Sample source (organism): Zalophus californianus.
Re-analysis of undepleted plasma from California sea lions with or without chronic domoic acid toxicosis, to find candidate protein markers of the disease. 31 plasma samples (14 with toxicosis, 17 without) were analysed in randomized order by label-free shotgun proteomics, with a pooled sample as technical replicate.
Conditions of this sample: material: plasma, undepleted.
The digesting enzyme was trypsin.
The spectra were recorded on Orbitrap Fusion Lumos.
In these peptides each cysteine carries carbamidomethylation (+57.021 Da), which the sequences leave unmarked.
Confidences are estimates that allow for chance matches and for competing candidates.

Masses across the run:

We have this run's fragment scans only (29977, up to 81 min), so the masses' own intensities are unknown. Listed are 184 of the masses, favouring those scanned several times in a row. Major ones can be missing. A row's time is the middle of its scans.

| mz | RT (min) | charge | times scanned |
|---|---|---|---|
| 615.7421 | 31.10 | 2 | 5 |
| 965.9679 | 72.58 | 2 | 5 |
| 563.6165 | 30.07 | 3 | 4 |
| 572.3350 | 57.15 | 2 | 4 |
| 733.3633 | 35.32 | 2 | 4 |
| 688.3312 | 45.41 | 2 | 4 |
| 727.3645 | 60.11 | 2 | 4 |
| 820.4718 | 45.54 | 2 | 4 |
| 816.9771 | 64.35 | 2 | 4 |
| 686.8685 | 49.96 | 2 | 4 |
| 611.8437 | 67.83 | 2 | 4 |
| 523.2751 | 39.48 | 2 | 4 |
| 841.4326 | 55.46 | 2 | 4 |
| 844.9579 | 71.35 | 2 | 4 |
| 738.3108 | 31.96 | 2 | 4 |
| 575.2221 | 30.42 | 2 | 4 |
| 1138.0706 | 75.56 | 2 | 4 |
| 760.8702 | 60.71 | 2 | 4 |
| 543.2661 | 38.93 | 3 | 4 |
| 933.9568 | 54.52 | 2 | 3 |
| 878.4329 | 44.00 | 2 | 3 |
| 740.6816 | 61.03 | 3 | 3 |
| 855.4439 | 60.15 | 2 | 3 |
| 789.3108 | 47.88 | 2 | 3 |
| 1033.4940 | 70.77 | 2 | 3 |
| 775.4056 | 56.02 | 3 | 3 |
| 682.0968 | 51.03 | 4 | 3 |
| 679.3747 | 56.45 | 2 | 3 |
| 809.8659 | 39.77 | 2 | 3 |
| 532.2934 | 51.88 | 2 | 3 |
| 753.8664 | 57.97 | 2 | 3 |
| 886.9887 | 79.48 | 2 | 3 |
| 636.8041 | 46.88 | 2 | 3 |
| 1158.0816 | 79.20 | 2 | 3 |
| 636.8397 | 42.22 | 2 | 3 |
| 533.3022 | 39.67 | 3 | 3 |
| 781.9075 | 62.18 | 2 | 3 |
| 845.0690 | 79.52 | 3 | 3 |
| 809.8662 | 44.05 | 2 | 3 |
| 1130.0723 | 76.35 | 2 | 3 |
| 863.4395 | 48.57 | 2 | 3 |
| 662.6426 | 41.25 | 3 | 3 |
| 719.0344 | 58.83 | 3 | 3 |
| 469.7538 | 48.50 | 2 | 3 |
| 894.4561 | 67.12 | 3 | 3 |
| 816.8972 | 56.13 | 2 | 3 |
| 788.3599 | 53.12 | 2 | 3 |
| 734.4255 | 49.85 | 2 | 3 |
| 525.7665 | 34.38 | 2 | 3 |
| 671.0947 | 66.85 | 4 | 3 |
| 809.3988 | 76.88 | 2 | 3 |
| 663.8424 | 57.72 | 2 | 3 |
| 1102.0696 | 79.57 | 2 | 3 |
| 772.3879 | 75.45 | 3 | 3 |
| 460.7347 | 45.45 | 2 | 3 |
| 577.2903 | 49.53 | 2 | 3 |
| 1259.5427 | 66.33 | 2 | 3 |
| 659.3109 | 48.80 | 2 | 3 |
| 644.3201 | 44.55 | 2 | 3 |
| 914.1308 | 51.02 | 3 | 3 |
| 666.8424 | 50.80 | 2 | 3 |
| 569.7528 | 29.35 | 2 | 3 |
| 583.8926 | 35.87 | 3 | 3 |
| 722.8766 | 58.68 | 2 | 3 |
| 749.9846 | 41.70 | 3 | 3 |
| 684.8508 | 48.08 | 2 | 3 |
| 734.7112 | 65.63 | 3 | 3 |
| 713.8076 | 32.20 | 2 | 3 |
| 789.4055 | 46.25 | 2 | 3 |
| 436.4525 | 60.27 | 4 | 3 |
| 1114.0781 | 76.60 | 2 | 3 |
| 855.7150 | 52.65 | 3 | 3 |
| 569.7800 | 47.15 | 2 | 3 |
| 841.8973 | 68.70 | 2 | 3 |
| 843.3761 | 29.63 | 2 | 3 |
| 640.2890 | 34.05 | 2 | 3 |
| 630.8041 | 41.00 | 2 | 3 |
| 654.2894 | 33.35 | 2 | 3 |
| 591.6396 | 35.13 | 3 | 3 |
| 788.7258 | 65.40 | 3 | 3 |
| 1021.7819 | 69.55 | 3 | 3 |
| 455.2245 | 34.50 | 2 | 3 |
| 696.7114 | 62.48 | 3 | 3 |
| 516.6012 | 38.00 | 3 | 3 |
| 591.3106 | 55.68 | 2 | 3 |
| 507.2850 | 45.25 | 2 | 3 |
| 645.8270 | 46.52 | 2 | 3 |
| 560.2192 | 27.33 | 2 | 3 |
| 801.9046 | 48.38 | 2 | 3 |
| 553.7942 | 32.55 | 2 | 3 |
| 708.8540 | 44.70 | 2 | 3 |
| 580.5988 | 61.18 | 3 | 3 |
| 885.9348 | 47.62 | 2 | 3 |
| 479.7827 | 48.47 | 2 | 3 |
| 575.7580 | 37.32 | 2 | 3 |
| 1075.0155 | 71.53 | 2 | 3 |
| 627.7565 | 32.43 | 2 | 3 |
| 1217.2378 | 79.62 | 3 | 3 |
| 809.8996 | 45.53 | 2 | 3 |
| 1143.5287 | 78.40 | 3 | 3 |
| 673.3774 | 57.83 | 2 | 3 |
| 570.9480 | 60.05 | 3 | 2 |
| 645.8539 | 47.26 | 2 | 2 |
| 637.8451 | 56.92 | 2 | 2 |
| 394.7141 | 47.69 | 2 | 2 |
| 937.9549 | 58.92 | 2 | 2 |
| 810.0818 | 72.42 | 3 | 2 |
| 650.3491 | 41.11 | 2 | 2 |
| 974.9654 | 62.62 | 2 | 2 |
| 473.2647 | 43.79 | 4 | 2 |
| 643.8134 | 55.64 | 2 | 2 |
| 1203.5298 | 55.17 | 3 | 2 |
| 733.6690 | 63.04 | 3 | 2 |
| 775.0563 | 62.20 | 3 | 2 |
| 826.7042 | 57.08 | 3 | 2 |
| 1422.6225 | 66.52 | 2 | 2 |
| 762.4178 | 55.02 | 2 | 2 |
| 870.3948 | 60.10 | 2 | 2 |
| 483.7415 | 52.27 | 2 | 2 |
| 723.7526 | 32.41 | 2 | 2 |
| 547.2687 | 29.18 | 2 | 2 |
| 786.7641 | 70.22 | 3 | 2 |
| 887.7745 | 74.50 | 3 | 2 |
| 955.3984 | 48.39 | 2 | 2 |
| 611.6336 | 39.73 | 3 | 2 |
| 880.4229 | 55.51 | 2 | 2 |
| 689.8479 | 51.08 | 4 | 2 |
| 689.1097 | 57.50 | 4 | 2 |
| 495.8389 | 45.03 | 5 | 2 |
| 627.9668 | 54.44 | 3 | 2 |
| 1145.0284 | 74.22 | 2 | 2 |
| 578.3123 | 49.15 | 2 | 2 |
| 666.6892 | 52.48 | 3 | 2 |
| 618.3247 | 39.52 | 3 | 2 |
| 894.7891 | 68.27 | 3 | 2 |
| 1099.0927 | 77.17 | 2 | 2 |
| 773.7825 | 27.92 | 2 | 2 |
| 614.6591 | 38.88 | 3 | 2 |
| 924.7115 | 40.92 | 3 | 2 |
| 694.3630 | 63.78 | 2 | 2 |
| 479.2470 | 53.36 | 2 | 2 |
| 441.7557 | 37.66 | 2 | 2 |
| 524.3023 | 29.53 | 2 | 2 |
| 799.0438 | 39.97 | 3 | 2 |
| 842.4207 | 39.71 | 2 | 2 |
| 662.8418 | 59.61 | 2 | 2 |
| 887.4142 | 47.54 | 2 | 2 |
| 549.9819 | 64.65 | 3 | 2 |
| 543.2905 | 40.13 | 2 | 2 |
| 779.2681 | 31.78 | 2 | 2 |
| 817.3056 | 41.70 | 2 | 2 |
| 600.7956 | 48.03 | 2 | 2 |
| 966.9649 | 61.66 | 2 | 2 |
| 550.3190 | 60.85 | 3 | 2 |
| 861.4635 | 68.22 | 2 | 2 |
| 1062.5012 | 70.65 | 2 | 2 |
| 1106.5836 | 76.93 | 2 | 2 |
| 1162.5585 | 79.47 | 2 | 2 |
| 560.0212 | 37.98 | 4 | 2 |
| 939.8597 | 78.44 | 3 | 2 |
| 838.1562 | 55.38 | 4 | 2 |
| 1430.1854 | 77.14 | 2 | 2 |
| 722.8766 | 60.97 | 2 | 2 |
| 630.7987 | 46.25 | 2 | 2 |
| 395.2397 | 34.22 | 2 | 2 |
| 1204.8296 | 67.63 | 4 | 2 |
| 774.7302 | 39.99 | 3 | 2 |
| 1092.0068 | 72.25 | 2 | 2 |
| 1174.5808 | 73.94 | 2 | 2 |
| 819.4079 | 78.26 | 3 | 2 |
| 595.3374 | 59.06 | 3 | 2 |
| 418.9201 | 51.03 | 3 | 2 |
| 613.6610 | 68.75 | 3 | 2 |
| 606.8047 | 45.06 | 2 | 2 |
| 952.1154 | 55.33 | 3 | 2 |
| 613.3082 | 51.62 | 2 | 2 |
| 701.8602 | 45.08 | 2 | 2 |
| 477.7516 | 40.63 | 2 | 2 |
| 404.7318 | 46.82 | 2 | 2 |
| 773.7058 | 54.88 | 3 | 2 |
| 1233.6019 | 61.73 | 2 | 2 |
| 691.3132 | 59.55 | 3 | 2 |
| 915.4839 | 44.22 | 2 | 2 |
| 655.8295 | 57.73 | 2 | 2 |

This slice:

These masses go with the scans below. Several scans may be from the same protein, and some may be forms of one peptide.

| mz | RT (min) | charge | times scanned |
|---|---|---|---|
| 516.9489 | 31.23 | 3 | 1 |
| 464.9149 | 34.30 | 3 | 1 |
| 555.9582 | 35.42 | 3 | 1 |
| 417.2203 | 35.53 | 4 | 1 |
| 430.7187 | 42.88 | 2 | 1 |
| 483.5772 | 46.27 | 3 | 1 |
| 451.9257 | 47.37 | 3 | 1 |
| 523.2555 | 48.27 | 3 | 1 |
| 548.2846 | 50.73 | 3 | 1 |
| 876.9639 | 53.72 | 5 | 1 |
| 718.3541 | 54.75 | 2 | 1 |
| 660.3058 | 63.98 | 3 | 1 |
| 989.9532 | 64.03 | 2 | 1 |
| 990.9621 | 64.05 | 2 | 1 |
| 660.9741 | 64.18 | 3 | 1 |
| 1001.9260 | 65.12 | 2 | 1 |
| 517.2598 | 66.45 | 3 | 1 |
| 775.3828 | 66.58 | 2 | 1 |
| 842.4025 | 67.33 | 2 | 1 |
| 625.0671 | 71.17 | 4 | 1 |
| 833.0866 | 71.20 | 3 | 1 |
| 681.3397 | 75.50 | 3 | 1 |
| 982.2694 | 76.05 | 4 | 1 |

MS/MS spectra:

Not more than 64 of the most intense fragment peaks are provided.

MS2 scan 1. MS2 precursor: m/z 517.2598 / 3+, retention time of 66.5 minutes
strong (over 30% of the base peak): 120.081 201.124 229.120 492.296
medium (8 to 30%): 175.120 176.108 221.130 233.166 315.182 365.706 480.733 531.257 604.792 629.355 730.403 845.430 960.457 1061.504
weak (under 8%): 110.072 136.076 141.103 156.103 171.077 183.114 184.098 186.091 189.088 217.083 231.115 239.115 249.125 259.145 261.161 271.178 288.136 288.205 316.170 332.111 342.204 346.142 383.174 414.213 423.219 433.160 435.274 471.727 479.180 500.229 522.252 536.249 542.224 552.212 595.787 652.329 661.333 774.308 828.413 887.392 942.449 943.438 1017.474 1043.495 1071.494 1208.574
Call: DLLFTDDTHGFLR
How sure: 99%
Source protein: Inhibitor of carbonic anhydrase isoform X1 (LOC113916746, A0A6J2C7W4)
Ions assigned: imm H 110.072; imm F 120.081; y1+ 175.120; internal TD-CO 189.088; a2+ 201.124; internal TD 217.083; internal FT-CO 221.130; b2+ 229.120; internal FT-H2O 231.115; internal LF-CO 233.166; internal TH 239.115; internal FT 249.125; internal LF 261.161; y2-NH3+ 271.178; y2+ 288.205; y5++ 315.182; internal TDD 332.111; b3+ 342.204; y6++ 365.706; y7-H2O++ 414.213; y7++ 423.219; internal TDDT 433.160; y3+ 435.274; y8-H2O++ 471.727; internal FTDD 479.180; y8++ 480.733; y4+ 492.296; y9-H2O++ 522.252; y9++ 531.257; y10-H2O++ 595.787; y10++ 604.792; y5+ 629.355; y11-H2O++ 652.329; y11++ 661.333; y6+ 730.403; y7-NH3+ 828.413; y7+ 845.430; y8-H2O+ 942.449; y8-NH3+ 943.438; y8+ 960.457; y9-H2O+ 1043.495; y9+ 1061.504; y10+ 1208.574

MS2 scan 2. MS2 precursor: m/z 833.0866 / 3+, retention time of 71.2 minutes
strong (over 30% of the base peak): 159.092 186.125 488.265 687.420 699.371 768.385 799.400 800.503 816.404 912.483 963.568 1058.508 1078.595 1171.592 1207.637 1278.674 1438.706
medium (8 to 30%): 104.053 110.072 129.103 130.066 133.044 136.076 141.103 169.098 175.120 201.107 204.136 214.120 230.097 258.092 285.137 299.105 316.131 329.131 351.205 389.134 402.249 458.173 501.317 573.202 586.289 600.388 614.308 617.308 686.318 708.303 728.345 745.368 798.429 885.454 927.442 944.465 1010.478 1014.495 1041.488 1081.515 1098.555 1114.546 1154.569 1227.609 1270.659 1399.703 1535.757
Call: NVGGKDDLIWEVLNQAQEHFGK
How sure: 99%
Source protein: Inhibitor of carbonic anhydrase isoform X1 (LOC113916746, A0A6J2C7W4)
Ions assigned: imm H 110.072; y1-H2O+ 129.103; imm W 159.092; a2+ 186.125; y2+ 204.136; b2+ 214.120; internal HF 285.137; internal WE 316.131; y3+ 351.205; y4+ 488.265; b11++ 614.308; y5+ 617.308; b7+ 686.318; y6-NH3+ 728.345; y6+ 745.368; b8+ 799.400; y7+ 816.404; b9+ 912.483; y8-NH3+ 927.442; y8+ 944.465; y9-NH3+ 1041.488; y9+ 1058.508; b10+ 1098.555; y10-NH3+ 1154.569; y10+ 1171.592; b11+ 1227.609; y11+ 1270.659; y12+ 1399.703
Another precursor seems to contribute: MPCAEDYLSVVLNR, 2+, precursor 833.90. Ions: y1+ 175.120; b3+ 389.134; y3+ 402.249; y4+ 501.317; y5+ 600.388; y6+ 687.420; y7+ 800.503; y8+ 963.568; y9+ 1078.595; y10+ 1207.637; y11+ 1278.674; y12+ 1438.706; y13+ 1535.757

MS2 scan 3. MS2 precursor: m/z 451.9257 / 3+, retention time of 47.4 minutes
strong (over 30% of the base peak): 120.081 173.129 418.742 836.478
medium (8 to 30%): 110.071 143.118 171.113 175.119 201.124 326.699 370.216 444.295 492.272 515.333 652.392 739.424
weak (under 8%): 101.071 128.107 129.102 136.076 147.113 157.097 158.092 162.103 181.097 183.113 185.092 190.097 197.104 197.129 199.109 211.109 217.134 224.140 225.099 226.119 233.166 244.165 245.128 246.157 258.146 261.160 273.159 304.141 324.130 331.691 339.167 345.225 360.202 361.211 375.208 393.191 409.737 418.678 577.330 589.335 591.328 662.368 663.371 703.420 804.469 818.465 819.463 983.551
Call: SLGLFPSHAVVAR
How sure: 99%
Source protein: Inhibitor of carbonic anhydrase isoform X1 (LOC113916746, A0A6J2C7W4)
Ions assigned: imm H 110.071; imm F 120.081; internal LG-CO 143.118; internal PS-CO 157.097; y1-NH3+ 158.092; internal LG 171.113; a2+ 173.129; y1+ 175.119; b2-H2O+ 183.113; internal PS 185.092; internal SH-CO 197.104; b2+ 201.124; internal FP-CO 217.134; internal SH 225.099; internal LF-CO 233.166; internal FP 245.128; y2+ 246.157; b3+ 258.146; internal LF 261.160; y6++ 326.699; y3+ 345.225; y7-H2O++ 361.211; y7++ 370.216; internal PSHA 393.191; y8-H2O++ 409.737; y8++ 418.742; y4+ 444.295; y9++ 492.272; y5+ 515.333; y11++ 577.330; internal PSHAVV 591.328; y6+ 652.392; y7+ 739.424; y8-H2O+ 818.465; y8-H2O+ M+1 819.463; y8+ 836.478; y9+ 983.551

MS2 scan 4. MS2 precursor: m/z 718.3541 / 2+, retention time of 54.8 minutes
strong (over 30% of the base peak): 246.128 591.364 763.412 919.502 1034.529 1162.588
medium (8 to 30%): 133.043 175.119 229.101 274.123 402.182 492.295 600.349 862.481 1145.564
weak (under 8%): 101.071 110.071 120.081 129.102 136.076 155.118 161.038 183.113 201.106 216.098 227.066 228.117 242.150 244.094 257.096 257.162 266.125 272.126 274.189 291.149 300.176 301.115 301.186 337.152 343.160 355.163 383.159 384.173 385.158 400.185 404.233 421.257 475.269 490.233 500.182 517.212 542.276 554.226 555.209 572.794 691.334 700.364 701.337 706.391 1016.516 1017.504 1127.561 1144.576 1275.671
Call: CLQDGVGDVAFVR
How sure: 99%
Source protein: Inhibitor of carbonic anhydrase isoform X1 (LOC113916746, A0A6J2C7W4)
Ions assigned: imm Q 101.071; imm F 120.081; a1+ 133.043; y1+ 175.119; internal QD-CO 216.098; internal LQ 242.150; internal QD 244.094; a2+ 246.128; y2-NH3+ 257.162; internal DGV 272.126; b2+ 274.123; y2+ 274.189; internal QDG 301.115; internal GDVA 343.160; b3-H2O+ 384.173; b3-NH3+ 385.158; internal QDGV 400.185; b3+ 402.182; y3-NH3+ 404.233; y3+ 421.257; y4-NH3+ 475.269; y4+ 492.295; b4-NH3+ 500.182; b4+ 517.212; y11-H2O++ 572.794; y5+ 591.364; y6+ 706.391; y7+ 763.412; y8+ 862.481; y9+ 919.502; y10-H2O+ 1016.516; y10-NH3+ 1017.504; y10+ 1034.529; y11-H2O+ 1144.576; y11-NH3+ 1145.564; y11+ 1162.588; y12+ 1275.671

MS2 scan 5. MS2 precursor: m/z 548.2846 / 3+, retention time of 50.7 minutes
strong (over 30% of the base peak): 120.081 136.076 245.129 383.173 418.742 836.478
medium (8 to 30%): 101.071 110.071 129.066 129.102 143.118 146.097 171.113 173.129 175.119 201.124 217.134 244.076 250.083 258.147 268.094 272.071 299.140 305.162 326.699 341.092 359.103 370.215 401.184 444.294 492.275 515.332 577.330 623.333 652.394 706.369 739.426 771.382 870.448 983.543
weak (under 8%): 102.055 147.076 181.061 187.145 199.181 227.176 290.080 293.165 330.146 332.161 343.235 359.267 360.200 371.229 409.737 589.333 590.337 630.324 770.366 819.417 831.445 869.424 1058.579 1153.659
Against scan 3, the neutral mass is about 289.08 Da heavier. Shared peaks include that scan's y6++, y7+, y7++, y8+, y8++, y9+, y9++ and y11++.
Call: ECSLGLFPSHAVVAR
How sure: 99%
Source protein: Inhibitor of carbonic anhydrase isoform X1 (LOC113916746, A0A6J2C7W4)
Ions assigned: a1+ 102.055; imm H 110.071; imm F 120.081; internal LG-CO 143.118; internal LG 171.113; internal SL-CO 173.129; y1+ 175.119; internal SL 201.124; internal FP-CO 217.134; internal FP 245.129; internal SLG 258.147; b2-H2O+ 272.071; b2+ 290.080; y6++ 326.699; internal FPS 332.161; b3-H2O+ 359.103; y7++ 370.215; internal SLGL 371.229; y8-H2O++ 409.737; y8++ 418.742; y4+ 444.294; y9++ 492.275; y5+ 515.332; y11++ 577.330; y6+ 652.394; y7+ 739.426; y8+ 836.478; y9+ 983.543; y11+ 1153.659

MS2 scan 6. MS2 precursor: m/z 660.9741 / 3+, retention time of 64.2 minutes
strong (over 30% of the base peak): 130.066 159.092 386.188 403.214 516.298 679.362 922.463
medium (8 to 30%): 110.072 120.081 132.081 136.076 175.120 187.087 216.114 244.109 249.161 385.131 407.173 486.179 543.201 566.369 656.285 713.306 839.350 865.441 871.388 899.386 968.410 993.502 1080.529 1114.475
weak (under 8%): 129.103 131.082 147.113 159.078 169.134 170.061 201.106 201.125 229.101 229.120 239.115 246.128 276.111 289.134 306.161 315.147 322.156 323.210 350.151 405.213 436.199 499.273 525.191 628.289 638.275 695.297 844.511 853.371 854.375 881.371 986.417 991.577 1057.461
Call: SCHTGLGWSAGWYIPMR with an M+2 precursor
How sure: 99%
Source protein: Inhibitor of carbonic anhydrase isoform X1 (LOC113916746, A0A6J2C7W4)
Ions assigned: imm H 110.072; internal TG-CO 131.082; imm Y 136.076; internal TG 159.078; imm W 159.092; y1+ 175.120; internal PM-CO 201.106; internal GW-CO 216.114; internal PM 229.101; internal HT 239.115; internal GW 244.109; y2-NH3+ 289.134; y2+ 306.161; internal AGW 315.147; internal WY-CO 322.156; internal WY 350.151; b3+ 385.131; y3-NH3+ 386.188; y3+ 403.214; internal GWY 407.173; b4+ 486.179; y4-NH3+ 499.273; y4+ 516.298; b5-H2O+ 525.191; b5+ 543.201; a6+ 628.289; b6-H2O+ 638.275; b6+ 656.285; y5+ 679.362; b7-H2O+ 695.297; b7+ 713.306; y6+ 865.441; a8+ 871.388; b8-H2O+ 881.371; b8+ 899.386; y7+ 922.463; b9-H2O+ 968.410; b9+ 986.417; y8+ 993.502; b10+ 1057.461; y9+ 1080.529; b11+ 1114.475

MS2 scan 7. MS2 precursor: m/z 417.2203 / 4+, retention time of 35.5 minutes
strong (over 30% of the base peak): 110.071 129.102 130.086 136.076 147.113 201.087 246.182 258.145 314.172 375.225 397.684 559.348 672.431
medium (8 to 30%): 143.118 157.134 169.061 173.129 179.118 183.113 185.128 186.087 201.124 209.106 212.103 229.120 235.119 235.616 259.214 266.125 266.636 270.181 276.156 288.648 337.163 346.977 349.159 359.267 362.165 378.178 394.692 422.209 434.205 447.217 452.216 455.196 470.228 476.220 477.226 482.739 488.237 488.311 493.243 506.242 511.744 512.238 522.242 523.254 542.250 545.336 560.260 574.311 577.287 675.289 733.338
Call: IDPHTSHYAVAVVEK
How sure: 99%
Source protein: Inhibitor of carbonic anhydrase isoform X1 (LOC113916746, A0A6J2C7W4)
Ions assigned: imm H 110.071; y1-H2O+ 129.102; y1-NH3+ 130.086; imm Y 136.076; y1+ 147.113; a2+ 201.124; b2+ 229.120; y2-H2O+ 258.145; internal VAV 270.181; y2+ 276.156; y3+ 375.225; b7++ 394.692; b8++ 476.220; b9++ 511.744; y5+ 545.336; internal PHTSH 560.260

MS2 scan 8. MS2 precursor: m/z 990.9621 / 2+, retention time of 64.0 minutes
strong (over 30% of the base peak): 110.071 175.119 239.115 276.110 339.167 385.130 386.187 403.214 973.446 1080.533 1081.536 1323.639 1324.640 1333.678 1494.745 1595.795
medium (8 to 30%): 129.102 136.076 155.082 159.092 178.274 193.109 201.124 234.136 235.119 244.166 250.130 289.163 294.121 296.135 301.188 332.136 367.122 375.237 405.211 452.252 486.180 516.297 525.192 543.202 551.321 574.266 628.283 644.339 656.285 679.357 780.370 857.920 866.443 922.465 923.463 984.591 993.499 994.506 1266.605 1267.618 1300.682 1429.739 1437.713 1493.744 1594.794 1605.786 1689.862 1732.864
Call: SCHTGLGWSAGWYIPMR with an M+2 precursor
How sure: 99%
Source protein: Inhibitor of carbonic anhydrase isoform X1 (LOC113916746, A0A6J2C7W4)
Ions assigned: imm H 110.071; imm Y 136.076; imm W 159.092; y1+ 175.119; internal HTG 296.135; b3-H2O+ 367.122; b3+ 385.130; y3-NH3+ 386.187; y3+ 403.214; b4+ 486.180; y4+ 516.297; b5-H2O+ 525.192; b5+ 543.202; b6+ 656.285; y5+ 679.357; y15-NH3++ 857.920; y7+ 922.465; y7+ M+1 923.463; y8+ 993.499; y8+ M+1 994.506; y9+ 1080.533; y9+ M+1 1081.536; y10+ 1266.605; y10+ M+1 1267.618; y11+ 1323.639; y11+ M+1 1324.640; y13+ 1493.744; y13+ M+1 1494.745; y14+ 1594.794; y14+ M+1 1595.795

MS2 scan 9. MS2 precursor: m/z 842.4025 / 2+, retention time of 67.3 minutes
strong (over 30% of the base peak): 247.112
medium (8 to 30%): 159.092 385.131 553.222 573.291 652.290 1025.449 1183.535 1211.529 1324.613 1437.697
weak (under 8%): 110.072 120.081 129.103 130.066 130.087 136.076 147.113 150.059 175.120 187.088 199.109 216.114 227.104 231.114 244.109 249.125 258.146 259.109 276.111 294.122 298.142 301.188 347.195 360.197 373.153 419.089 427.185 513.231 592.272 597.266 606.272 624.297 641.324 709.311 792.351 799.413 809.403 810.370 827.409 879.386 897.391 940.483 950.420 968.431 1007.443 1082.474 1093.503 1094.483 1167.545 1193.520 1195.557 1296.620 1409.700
Call: SCHPAVGTSAGWIIPM
How sure: 99%
Source protein: Inhibitor of carbonic anhydrase isoform X1 (LOC113916746, A0A6J2C7W4)
Ions assigned: imm H 110.072; y1+ 150.059; imm W 159.092; internal GW-CO 216.114; internal GW 244.109; y2+ 247.112; internal VGT 258.146; y3+ 360.197; b3+ 385.131; b11++ 513.231; b5+ 553.222; b12-H2O++ 597.266; b12++ 606.272; a6+ 624.297; b6+ 652.290; b7+ 709.311; b8-H2O+ 792.351; b8+ 810.370; b9-H2O+ 879.386; b9+ 897.391; b10-H2O+ 950.420; b10+ 968.431; b11-H2O+ 1007.443; b11+ 1025.449; a12+ 1183.535; b12-H2O+ 1193.520; b12+ 1211.529; a13+ 1296.620; b13+ 1324.613; a14+ 1409.700; b14+ 1437.697

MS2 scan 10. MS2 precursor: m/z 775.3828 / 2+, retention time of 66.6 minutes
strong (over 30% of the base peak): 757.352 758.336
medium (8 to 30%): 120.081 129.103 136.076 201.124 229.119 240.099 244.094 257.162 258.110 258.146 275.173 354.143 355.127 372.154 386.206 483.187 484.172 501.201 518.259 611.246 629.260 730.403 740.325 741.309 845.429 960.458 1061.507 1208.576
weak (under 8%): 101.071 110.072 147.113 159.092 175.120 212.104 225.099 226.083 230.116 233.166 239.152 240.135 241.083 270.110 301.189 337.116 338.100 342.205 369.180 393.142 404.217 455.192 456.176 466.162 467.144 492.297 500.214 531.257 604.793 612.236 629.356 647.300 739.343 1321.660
Same neutral mass as scan 1, in a different charge state and at about the same time. Recurring here: scan 1's y5+, y6+, y7+, y8+, y9+, y9++, y10+ and y10++.
Call: DLLFTDDTHGFLR
How sure: 99%
Source protein: Inhibitor of carbonic anhydrase isoform X1 (LOC113916746, A0A6J2C7W4)
Ions assigned: imm H 110.072; imm F 120.081; y1+ 175.120; a2+ 201.124; b2+ 229.119; b3+ 342.205; internal DTH 354.143; y4+ 492.297; y9++ 531.257; y10++ 604.793; y5+ 629.356; y6+ 730.403; y7+ 845.429; y8+ 960.458; y9+ 1061.507; y10+ 1208.576; y11+ 1321.660

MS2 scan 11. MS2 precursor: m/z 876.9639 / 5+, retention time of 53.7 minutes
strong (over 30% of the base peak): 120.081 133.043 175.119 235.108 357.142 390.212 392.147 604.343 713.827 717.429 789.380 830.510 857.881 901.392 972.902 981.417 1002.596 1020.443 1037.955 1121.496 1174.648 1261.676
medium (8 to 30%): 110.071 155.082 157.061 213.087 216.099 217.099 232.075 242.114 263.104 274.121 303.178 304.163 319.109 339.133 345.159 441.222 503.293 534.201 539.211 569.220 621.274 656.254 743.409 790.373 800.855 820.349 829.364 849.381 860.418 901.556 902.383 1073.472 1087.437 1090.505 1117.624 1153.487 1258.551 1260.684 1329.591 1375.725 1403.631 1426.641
Call: FDEFFSQSCAPGSDPDSSLCALCSGGSSPAHTCAPNHHER with an M+1 precursor
How sure: 98%
Source protein: Inhibitor of carbonic anhydrase isoform X1 (LOC113916746, A0A6J2C7W4)
Ions assigned: imm H 110.071; imm F 120.081; imm C(cam) 133.043; internal PG 155.082; y1+ 175.119; internal DP 213.087; internal SQ 216.099; internal CA 232.075; a2+ 235.108; internal PGS 242.114; b2+ 263.104; internal LC 274.121; y2+ 304.163; internal SCA 319.109; internal LCA 345.159; internal PGSD 357.142; b3+ 392.147; y3+ 441.222; b4+ 539.211; internal PGSDPD 569.220; y10-NH3++ 621.274; y12++ 713.827; y6+ 789.380; y14++ 800.855; y15++ 829.364; y16++ 857.881; y7+ 860.418; y17++ 901.392; y18-NH3++ 972.902; y18++ 981.417; y8+ 1020.443; y19++ 1037.955; y20++ 1073.472; y9+ 1121.496; y21++ 1153.487; y10+ 1258.551; y11+ 1329.591; y12+ 1426.641

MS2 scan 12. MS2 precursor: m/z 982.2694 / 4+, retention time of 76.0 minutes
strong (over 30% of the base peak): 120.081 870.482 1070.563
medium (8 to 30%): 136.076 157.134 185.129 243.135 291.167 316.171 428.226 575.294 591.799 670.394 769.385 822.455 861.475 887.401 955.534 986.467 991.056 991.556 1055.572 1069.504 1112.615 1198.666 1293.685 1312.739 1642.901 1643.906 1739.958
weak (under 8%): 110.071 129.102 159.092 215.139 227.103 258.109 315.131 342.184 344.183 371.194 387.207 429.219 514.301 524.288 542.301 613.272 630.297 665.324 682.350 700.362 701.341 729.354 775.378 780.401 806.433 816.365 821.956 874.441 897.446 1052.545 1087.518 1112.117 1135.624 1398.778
Call: AIMANEADAVTLEAGFVLEAGLPPFSLKPVVAEFHGSK
How sure: 99%
Source protein: Inhibitor of carbonic anhydrase isoform X1 (LOC113916746, A0A6J2C7W4)
Ions assigned: imm H 110.071; imm F 120.081; y1-H2O+ 129.102; a2+ 157.134; b2+ 185.129; internal TL 215.139; internal LE 243.135; internal ADA 258.109; y3+ 291.167; internal ANE 315.131; b3+ 316.171; internal PPF 342.184; internal TLE 344.183; internal LEAG 371.194; b4+ 387.207; y4+ 428.226; y8-NH3++ 429.219; internal PPFSL 542.301; y5+ 575.294; b6-NH3+ 613.272; b6+ 630.297; internal PPFSLK 670.394; b7+ 701.341; y7+ 775.378; b8+ 816.365; y15++ 821.956; y15++ M+1 822.455; y16-H2O++ 861.475; y16++ 870.482; y8+ 874.441; b9+ 887.401; y18++ 955.534; b10+ 986.467; y19++ 991.056; y19++ M+1 991.556; y10-H2O+ 1052.545; y20++ 1055.572; b11-H2O+ 1069.504; y10+ 1070.563; b11+ 1087.518; y21++ 1112.117; y21++ M+1 1112.615; y11+ 1198.666; y13+ 1398.778; y15+ 1642.901; y15+ M+1 1643.906; y16+ 1739.958

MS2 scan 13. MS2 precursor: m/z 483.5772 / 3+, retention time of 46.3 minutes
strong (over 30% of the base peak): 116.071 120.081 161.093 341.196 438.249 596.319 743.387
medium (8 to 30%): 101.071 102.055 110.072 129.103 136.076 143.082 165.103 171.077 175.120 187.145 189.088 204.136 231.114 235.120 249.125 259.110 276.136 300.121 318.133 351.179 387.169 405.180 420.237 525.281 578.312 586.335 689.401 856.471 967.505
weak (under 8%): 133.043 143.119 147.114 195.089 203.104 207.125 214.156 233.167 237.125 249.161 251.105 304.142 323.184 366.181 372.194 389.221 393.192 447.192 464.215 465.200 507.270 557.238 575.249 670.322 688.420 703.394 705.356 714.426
Call: STEFQLFASPHGK
How sure: 99%
Source protein: Inhibitor of carbonic anhydrase isoform X1 (LOC113916746, A0A6J2C7W4)
Ions assigned: imm Q 101.071; imm E 102.055; imm H 110.072; imm F 120.081; y1-H2O+ 129.103; y1+ 147.114; a2+ 161.093; b2-H2O+ 171.077; b2+ 189.088; internal HG 195.089; y2+ 204.136; internal PH-CO 207.125; internal PH 235.120; internal FQ 276.136; b3-H2O+ 300.121; b3+ 318.133; y3-H2O+ 323.184; y3+ 341.196; y7++ 372.194; internal EFQ-H2O 387.169; internal FQL 389.221; internal ASPH 393.192; internal EFQ 405.180; y4-H2O+ 420.237; y4+ 438.249; b4-H2O+ 447.192; b4+ 465.200; y5-H2O+ 507.270; y5+ 525.281; b5-H2O+ 575.249; y6-H2O+ 578.312; y6+ 596.319; y7+ 743.387; y8+ 856.471; y9-NH3+ 967.505

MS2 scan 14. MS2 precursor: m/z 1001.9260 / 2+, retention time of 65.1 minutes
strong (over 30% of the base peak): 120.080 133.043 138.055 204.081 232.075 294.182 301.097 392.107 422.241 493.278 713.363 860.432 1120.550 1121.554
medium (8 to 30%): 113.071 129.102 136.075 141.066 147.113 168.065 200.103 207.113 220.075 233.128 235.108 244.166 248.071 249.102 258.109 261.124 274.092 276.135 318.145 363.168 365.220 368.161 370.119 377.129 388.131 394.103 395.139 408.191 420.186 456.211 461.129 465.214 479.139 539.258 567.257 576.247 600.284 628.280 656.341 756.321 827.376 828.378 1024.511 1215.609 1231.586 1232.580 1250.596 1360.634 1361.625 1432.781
Call: CACSFQEPYFGYAGAFK
How sure: 99%
Source protein: Inhibitor of carbonic anhydrase isoform X1 (LOC113916746, A0A6J2C7W4)
Ions assigned: imm F 120.080; y1-H2O+ 129.102; a1+ 133.043; imm Y 136.075; y1+ 147.113; internal AGA 200.103; a2+ 204.081; internal SF-CO 207.113; internal CS-CO 220.075; b2+ 232.075; internal PY-CO 233.128; internal SF 235.108; internal CS 248.071; internal QE 258.109; internal PY 261.124; internal FQ 276.135; y2+ 294.182; internal SFQ 363.168; y3+ 365.220; internal YFG 368.161; internal CSF-H2O 377.129; b3+ 392.107; internal CSF 395.139; internal PYF 408.191; y4+ 422.241; b4-H2O+ 461.129; internal PYFG 465.214; b4+ 479.139; y5+ 493.278; internal PYFGY 628.280; y6+ 656.341; y7+ 713.363; y8+ 860.432; y10+ 1120.550; y11-H2O+ 1231.586; y12-NH3+ 1360.634; y12-NH3+ M+1 1361.625

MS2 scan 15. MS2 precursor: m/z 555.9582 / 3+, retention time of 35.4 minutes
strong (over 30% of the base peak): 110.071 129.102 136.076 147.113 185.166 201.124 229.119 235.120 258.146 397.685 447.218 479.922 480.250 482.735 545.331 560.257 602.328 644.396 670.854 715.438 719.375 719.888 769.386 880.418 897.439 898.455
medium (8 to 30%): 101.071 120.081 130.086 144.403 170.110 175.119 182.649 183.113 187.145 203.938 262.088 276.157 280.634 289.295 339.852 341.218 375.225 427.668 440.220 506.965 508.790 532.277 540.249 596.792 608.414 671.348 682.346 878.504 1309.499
Same neutral mass as scan 7, in a different charge state and at about the same time. The peaks in common include that scan's b2+, y1+, y2+, y3+ and y5+.
Call: IDPHTSHYAVAVVEK
How sure: 99%
Source protein: Inhibitor of carbonic anhydrase isoform X1 (LOC113916746, A0A6J2C7W4)
Ions assigned: imm H 110.071; y1-H2O+ 129.102; y1-NH3+ 130.086; imm Y 136.076; y1+ 147.113; a2+ 201.124; b2+ 229.119; y2-H2O+ 258.146; y2+ 276.157; internal AVAV 341.218; y3+ 375.225; y13+++ 479.922; y5+ 545.331; internal PHTSH 560.257; b11++ 596.792; y11++ 602.328; y6+ 644.396; y12++ 670.854; y7+ 715.438; y13++ 719.375; y8+ 878.504

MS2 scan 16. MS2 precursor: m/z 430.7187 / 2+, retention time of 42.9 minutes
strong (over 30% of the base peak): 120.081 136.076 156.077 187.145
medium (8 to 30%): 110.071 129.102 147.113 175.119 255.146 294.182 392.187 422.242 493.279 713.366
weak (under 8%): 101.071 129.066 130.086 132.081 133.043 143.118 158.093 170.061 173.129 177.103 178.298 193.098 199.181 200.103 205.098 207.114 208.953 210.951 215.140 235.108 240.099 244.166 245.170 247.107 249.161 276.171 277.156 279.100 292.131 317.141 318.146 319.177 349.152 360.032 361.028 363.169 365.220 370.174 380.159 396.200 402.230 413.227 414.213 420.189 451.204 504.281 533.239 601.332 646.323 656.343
Against scan 14, this peptide measures about 1142.41 Da lighter. Shared peaks include scan 14's y1+, y2+, y3+, y4+, y5+, y6+ and y7+.
Call: FGYAGAFK
How sure: 99%
Source protein: Inhibitor of carbonic anhydrase isoform X1 (LOC113916746, A0A6J2C7W4)
Ions assigned: internal AG-CO 101.071; imm F 120.081; internal AG 129.066; y1-H2O+ 129.102; y1-NH3+ 130.086; imm Y 136.076; y1+ 147.113; a2+ 177.103; internal AGA 200.103; b2+ 205.098; internal YA-CO 207.114; internal YA 235.108; y2-H2O+ 276.171; y2-NH3+ 277.156; internal GYA 292.131; y2+ 294.182; internal GYAG 349.152; internal YAGA 363.169; y3+ 365.220; y4+ 422.242; y5+ 493.279; y6+ 656.343; y7+ 713.366

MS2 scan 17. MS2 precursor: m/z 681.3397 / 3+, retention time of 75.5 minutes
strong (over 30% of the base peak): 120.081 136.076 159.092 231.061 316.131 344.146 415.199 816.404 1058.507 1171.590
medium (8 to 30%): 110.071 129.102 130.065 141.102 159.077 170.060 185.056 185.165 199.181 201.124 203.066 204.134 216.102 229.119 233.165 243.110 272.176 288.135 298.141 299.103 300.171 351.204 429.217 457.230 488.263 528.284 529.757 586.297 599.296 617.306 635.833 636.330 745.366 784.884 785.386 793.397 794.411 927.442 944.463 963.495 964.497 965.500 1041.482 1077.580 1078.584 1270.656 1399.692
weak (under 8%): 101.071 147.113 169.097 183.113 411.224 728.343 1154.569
Compared with scan 2, the neutral mass is about 455.24 Da lighter. The peaks in common include that scan's y5+, y6+, y7+, y8+, y9+, y10+, y11+ and y12+.
Call: DDLIWEVLNQAQEHFGK
How sure: 99%
Source protein: Inhibitor of carbonic anhydrase isoform X1 (LOC113916746, A0A6J2C7W4)
Ions assigned: imm Q 101.071; imm H 110.071; imm F 120.081; y1-H2O+ 129.102; y1+ 147.113; imm W 159.092; internal DL-CO 201.124; a2+ 203.066; y2+ 204.134; internal DL 229.119; b2+ 231.061; internal NQ 243.110; internal IW-CO 272.176; internal WE-CO 288.135; internal IW 300.171; internal WE 316.131; b3+ 344.146; y3+ 351.204; internal WEV 415.199; internal IWE 429.217; b4+ 457.230; y4+ 488.263; internal DLIW 528.284; y9++ 529.757; y10++ 586.297; y5-H2O+ 599.296; y5+ 617.306; y11++ 635.833; y11++ M+1 636.330; y6-NH3+ 728.343; y6+ 745.366; y13-NH3++ 784.884; y13-NH3++ M+1 785.386; y13++ 793.397; y7+ 816.404; y8-NH3+ 927.442; y8+ 944.463; y9-NH3+ 1041.482; y9+ 1058.507; y10-NH3+ 1154.569; y10+ 1171.590; y11+ 1270.656; y12+ 1399.692

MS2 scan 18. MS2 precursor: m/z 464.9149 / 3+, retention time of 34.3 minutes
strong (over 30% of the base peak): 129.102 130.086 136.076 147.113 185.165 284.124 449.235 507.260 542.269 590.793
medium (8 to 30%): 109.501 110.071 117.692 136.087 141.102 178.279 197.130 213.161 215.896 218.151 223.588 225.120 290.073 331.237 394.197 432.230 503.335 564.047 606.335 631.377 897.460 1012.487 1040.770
Call: VLPADGPHVTCVK
How sure: 99%
Source protein: Inhibitor of carbonic anhydrase isoform X1 (LOC113916746, A0A6J2C7W4)
Ions assigned: imm H 110.071; y1-H2O+ 129.102; y1-NH3+ 130.086; y1+ 147.113; a2+ 185.165; b2+ 213.161; internal PAD 284.124; y11+++ 394.197; y8++ 449.235; y4+ 507.260; y10++ 542.269; y11++ 590.793; y5+ 606.335; y8+ 897.460; y9+ 1012.487

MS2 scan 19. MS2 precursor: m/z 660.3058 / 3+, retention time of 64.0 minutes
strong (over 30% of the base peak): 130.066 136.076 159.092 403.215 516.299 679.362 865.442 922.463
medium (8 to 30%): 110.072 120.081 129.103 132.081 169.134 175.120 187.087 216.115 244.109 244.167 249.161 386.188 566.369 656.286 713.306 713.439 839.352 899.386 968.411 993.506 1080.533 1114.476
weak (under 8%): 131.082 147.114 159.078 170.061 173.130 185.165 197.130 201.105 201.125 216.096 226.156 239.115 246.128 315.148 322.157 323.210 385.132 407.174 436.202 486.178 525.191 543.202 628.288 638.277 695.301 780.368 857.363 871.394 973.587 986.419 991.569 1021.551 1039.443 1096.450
Call: SCHTGLGWSAGWYIPMR
How sure: 99%
Source protein: Inhibitor of carbonic anhydrase isoform X1 (LOC113916746, A0A6J2C7W4)
Ions assigned: imm H 110.072; internal TG-CO 131.082; imm Y 136.076; internal TG 159.078; imm W 159.092; y1+ 175.120; internal GW-CO 216.115; internal HT 239.115; internal GW 244.109; internal AGW 315.148; b3+ 385.132; y3-NH3+ 386.188; y3+ 403.215; internal GWY 407.174; b4+ 486.178; y4+ 516.299; b5-H2O+ 525.191; b5+ 543.202; a6+ 628.288; b6-H2O+ 638.277; b6+ 656.286; y5+ 679.362; b7-H2O+ 695.301; b7+ 713.306; y6+ 865.442; a8+ 871.394; b8+ 899.386; y7+ 922.463; b9-H2O+ 968.411; b9+ 986.419; y8+ 993.506; b10-H2O+ 1039.443; y9+ 1080.533; b11+ 1114.476

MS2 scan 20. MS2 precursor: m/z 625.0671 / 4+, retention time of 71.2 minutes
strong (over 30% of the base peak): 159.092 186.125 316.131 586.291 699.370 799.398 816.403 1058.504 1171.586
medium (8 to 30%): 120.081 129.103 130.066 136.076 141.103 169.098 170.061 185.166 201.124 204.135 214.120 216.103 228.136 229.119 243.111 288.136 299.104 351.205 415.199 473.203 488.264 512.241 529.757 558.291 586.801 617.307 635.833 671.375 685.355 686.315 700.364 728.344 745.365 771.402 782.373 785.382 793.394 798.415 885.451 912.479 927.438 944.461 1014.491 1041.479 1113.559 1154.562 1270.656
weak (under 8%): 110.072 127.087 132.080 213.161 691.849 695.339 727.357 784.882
Same neutral mass as scan 2, in a different charge state and at about the same time. Recurring here: that scan's y4+, y5+, y6+, y7+, y8+, y9+, y10+ and y11+.
Call: NVGGKDDLIWEVLNQAQEHFGK
How sure: 99%
Source protein: Inhibitor of carbonic anhydrase isoform X1 (LOC113916746, A0A6J2C7W4)
Ions assigned: imm H 110.072; imm F 120.081; y1-H2O+ 129.103; imm W 159.092; internal VL-CO 185.166; a2+ 186.125; internal DL-CO 201.124; y2+ 204.135; internal VL 213.161; b2+ 214.120; internal LN 228.136; internal DL 229.119; internal NQ 243.111; internal WE-CO 288.136; internal WE 316.131; y3+ 351.205; internal WEV 415.199; y4+ 488.264; y9++ 529.757; y10++ 586.291; y5+ 617.307; y11++ 635.833; b7+ 686.315; y12-NH3++ 691.849; y6-H2O+ 727.357; y6-NH3+ 728.344; y6+ 745.365; a8+ 771.402; b8-NH3+ 782.373; y13-NH3++ 784.882; y13-NH3++ M+1 785.382; y13++ 793.394; b8+ 799.398; y7+ 816.403; b9+ 912.479; y8-NH3+ 927.438; y8+ 944.461; y9-NH3+ 1041.479; y9+ 1058.504; y10-NH3+ 1154.562; y10+ 1171.586; y11+ 1270.656

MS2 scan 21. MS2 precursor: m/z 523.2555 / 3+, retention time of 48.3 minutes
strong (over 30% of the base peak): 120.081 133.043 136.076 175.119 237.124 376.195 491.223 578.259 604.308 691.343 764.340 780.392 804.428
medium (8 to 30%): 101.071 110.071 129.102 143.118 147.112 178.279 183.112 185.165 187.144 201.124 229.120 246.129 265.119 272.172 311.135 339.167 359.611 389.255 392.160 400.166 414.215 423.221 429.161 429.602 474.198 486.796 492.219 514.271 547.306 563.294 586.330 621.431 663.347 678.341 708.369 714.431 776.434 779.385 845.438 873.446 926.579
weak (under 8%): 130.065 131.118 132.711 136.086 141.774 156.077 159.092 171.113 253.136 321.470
Call: ERYELLCLDNSR
How sure: 98%
Source protein: Inhibitor of carbonic anhydrase isoform X1 (LOC113916746, A0A6J2C7W4)
Ions assigned: imm C(cam) 133.043; imm Y 136.076; y1+ 175.119; internal LD-CO 201.124; internal LD 229.120; y3+ 376.195; y4-NH3+ 474.198; y4+ 491.223; b4+ 578.259; y5+ 604.308; a5+ 663.347; b5+ 691.343; y6+ 764.340; a6+ 776.434; b6+ 804.428

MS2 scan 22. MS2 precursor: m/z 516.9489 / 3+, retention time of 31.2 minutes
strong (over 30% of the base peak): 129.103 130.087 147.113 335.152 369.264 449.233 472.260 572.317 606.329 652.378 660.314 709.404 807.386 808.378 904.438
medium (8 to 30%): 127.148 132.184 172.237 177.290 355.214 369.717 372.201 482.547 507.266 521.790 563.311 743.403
Compared with scan 18, the neutral mass is about 156.10 Da heavier. Shared peaks include scan 18's y1+, y4+, y5+ and y8++. Shifted by that mass: that scan's b2+ to 369.264 (b3+ here).
Call: RVLPADGPHVTCVK
How sure: 99%
Source protein: Inhibitor of carbonic anhydrase isoform X1 (LOC113916746, A0A6J2C7W4)
Ions assigned: y1-H2O+ 129.103; y1-NH3+ 130.087; y1+ 147.113; b3+ 369.264; y6++ 372.201; y8++ 449.233; b9++ 472.260; y4+ 507.266; b10++ 521.790; b11-H2O++ 563.311; b11++ 572.317; y5+ 606.329; b6+ 652.378; b7+ 709.404

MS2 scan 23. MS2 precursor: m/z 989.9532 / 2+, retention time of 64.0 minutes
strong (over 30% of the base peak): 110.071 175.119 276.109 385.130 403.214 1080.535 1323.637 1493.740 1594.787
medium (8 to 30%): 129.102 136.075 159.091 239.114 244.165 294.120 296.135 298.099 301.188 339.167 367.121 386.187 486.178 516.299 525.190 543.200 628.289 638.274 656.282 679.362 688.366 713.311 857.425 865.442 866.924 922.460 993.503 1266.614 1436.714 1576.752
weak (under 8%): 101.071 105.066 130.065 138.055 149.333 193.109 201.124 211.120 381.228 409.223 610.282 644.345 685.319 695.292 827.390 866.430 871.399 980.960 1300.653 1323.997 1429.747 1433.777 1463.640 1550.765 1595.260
The same neutral mass as scan 19, at another charge and at about the same time. Shared peaks include scan 19's y1+, y3+, y4+, y5+, y6+, y7+, y8+ and y9+.
Call: SCHTGLGWSAGWYIPMR
How sure: 99%
Source protein: Inhibitor of carbonic anhydrase isoform X1 (LOC113916746, A0A6J2C7W4)
Ions assigned: imm H 110.071; imm Y 136.075; imm W 159.091; y1+ 175.119; internal HT-CO 211.120; internal HT 239.114; internal HTG 296.135; internal CH 298.099; b3-H2O+ 367.121; b3+ 385.130; y3-NH3+ 386.187; y3+ 403.214; internal HTGL 409.223; b4+ 486.178; y4+ 516.299; b5-H2O+ 525.190; b5+ 543.200; a6+ 628.289; b6-H2O+ 638.274; b6+ 656.282; y5+ 679.362; b7-H2O+ 695.292; b7+ 713.311; y15-H2O++ 857.425; y6+ 865.442; y15++ 866.430; y15++ M+1 866.924; y7+ 922.460; p-H2O++ 980.960; y8+ 993.503; y9+ 1080.535; y10+ 1266.614; y11+ 1323.637; y12+ 1436.714; y13+ 1493.740; y14+ 1594.787

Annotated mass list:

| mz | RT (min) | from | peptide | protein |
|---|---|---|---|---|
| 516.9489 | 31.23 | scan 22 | RVLPADGPHVTCVK | Inhibitor of carbonic anhydrase isoform X1 (A0A6J2C7W4) |
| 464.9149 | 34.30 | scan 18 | VLPADGPHVTCVK | Inhibitor of carbonic anhydrase isoform X1 (A0A6J2C7W4) |
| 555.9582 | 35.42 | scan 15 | IDPHTSHYAVAVVEK | Inhibitor of carbonic anhydrase isoform X1 (A0A6J2C7W4) |
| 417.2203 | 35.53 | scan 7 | IDPHTSHYAVAVVEK | Inhibitor of carbonic anhydrase isoform X1 (A0A6J2C7W4) |
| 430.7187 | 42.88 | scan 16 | FGYAGAFK | Inhibitor of carbonic anhydrase isoform X1 (A0A6J2C7W4) |
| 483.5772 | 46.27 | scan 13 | STEFQLFASPHGK | Inhibitor of carbonic anhydrase isoform X1 (A0A6J2C7W4) |
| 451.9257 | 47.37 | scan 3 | SLGLFPSHAVVAR | Inhibitor of carbonic anhydrase isoform X1 (A0A6J2C7W4) |
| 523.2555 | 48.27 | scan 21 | ERYELLCLDNSR | Inhibitor of carbonic anhydrase isoform X1 (A0A6J2C7W4) |
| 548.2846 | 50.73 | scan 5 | ECSLGLFPSHAVVAR | Inhibitor of carbonic anhydrase isoform X1 (A0A6J2C7W4) |
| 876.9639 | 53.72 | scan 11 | FDEFFSQSCAPGSDPDSSLCALCSGGSSPAHTCAPNHHER with an M+1 precursor | Inhibitor of carbonic anhydrase isoform X1 (A0A6J2C7W4) |
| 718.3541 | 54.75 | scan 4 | CLQDGVGDVAFVR | Inhibitor of carbonic anhydrase isoform X1 (A0A6J2C7W4) |
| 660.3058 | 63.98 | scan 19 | SCHTGLGWSAGWYIPMR | Inhibitor of carbonic anhydrase isoform X1 (A0A6J2C7W4) |
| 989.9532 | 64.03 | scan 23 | SCHTGLGWSAGWYIPMR | Inhibitor of carbonic anhydrase isoform X1 (A0A6J2C7W4) |
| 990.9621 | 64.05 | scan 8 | SCHTGLGWSAGWYIPMR with an M+2 precursor | Inhibitor of carbonic anhydrase isoform X1 (A0A6J2C7W4) |
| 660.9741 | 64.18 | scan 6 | SCHTGLGWSAGWYIPMR with an M+2 precursor | Inhibitor of carbonic anhydrase isoform X1 (A0A6J2C7W4) |
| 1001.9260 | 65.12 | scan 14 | CACSFQEPYFGYAGAFK | Inhibitor of carbonic anhydrase isoform X1 (A0A6J2C7W4) |
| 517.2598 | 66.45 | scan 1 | DLLFTDDTHGFLR | Inhibitor of carbonic anhydrase isoform X1 (A0A6J2C7W4) |
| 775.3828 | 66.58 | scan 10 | DLLFTDDTHGFLR | Inhibitor of carbonic anhydrase isoform X1 (A0A6J2C7W4) |
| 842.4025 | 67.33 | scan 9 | SCHPAVGTSAGWIIPM | Inhibitor of carbonic anhydrase isoform X1 (A0A6J2C7W4) |
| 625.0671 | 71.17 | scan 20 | NVGGKDDLIWEVLNQAQEHFGK | Inhibitor of carbonic anhydrase isoform X1 (A0A6J2C7W4) |
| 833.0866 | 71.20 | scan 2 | NVGGKDDLIWEVLNQAQEHFGK | Inhibitor of carbonic anhydrase isoform X1 (A0A6J2C7W4) |
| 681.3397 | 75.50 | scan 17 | DDLIWEVLNQAQEHFGK | Inhibitor of carbonic anhydrase isoform X1 (A0A6J2C7W4) |
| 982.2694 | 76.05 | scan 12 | AIMANEADAVTLEAGFVLEAGLPPFSLKPVVAEFHGSK | Inhibitor of carbonic anhydrase isoform X1 (A0A6J2C7W4) |

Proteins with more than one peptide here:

- Scans 1, 2, 3, 4, 5, 6, 7, 8, 9, 10, 11, 12, 13, 14, 15, 16, 17, 18, 19, 20, 21, 22 and 23: 17 peptides of Inhibitor of carbonic anhydrase isoform X1 (LOC113916746, A0A6J2C7W4). These scans cover residues 47-60, 70-122, 136-152, 200-229, 244-255, 263-299, 302-327, 468-483 and 495-534 of its 699 residues.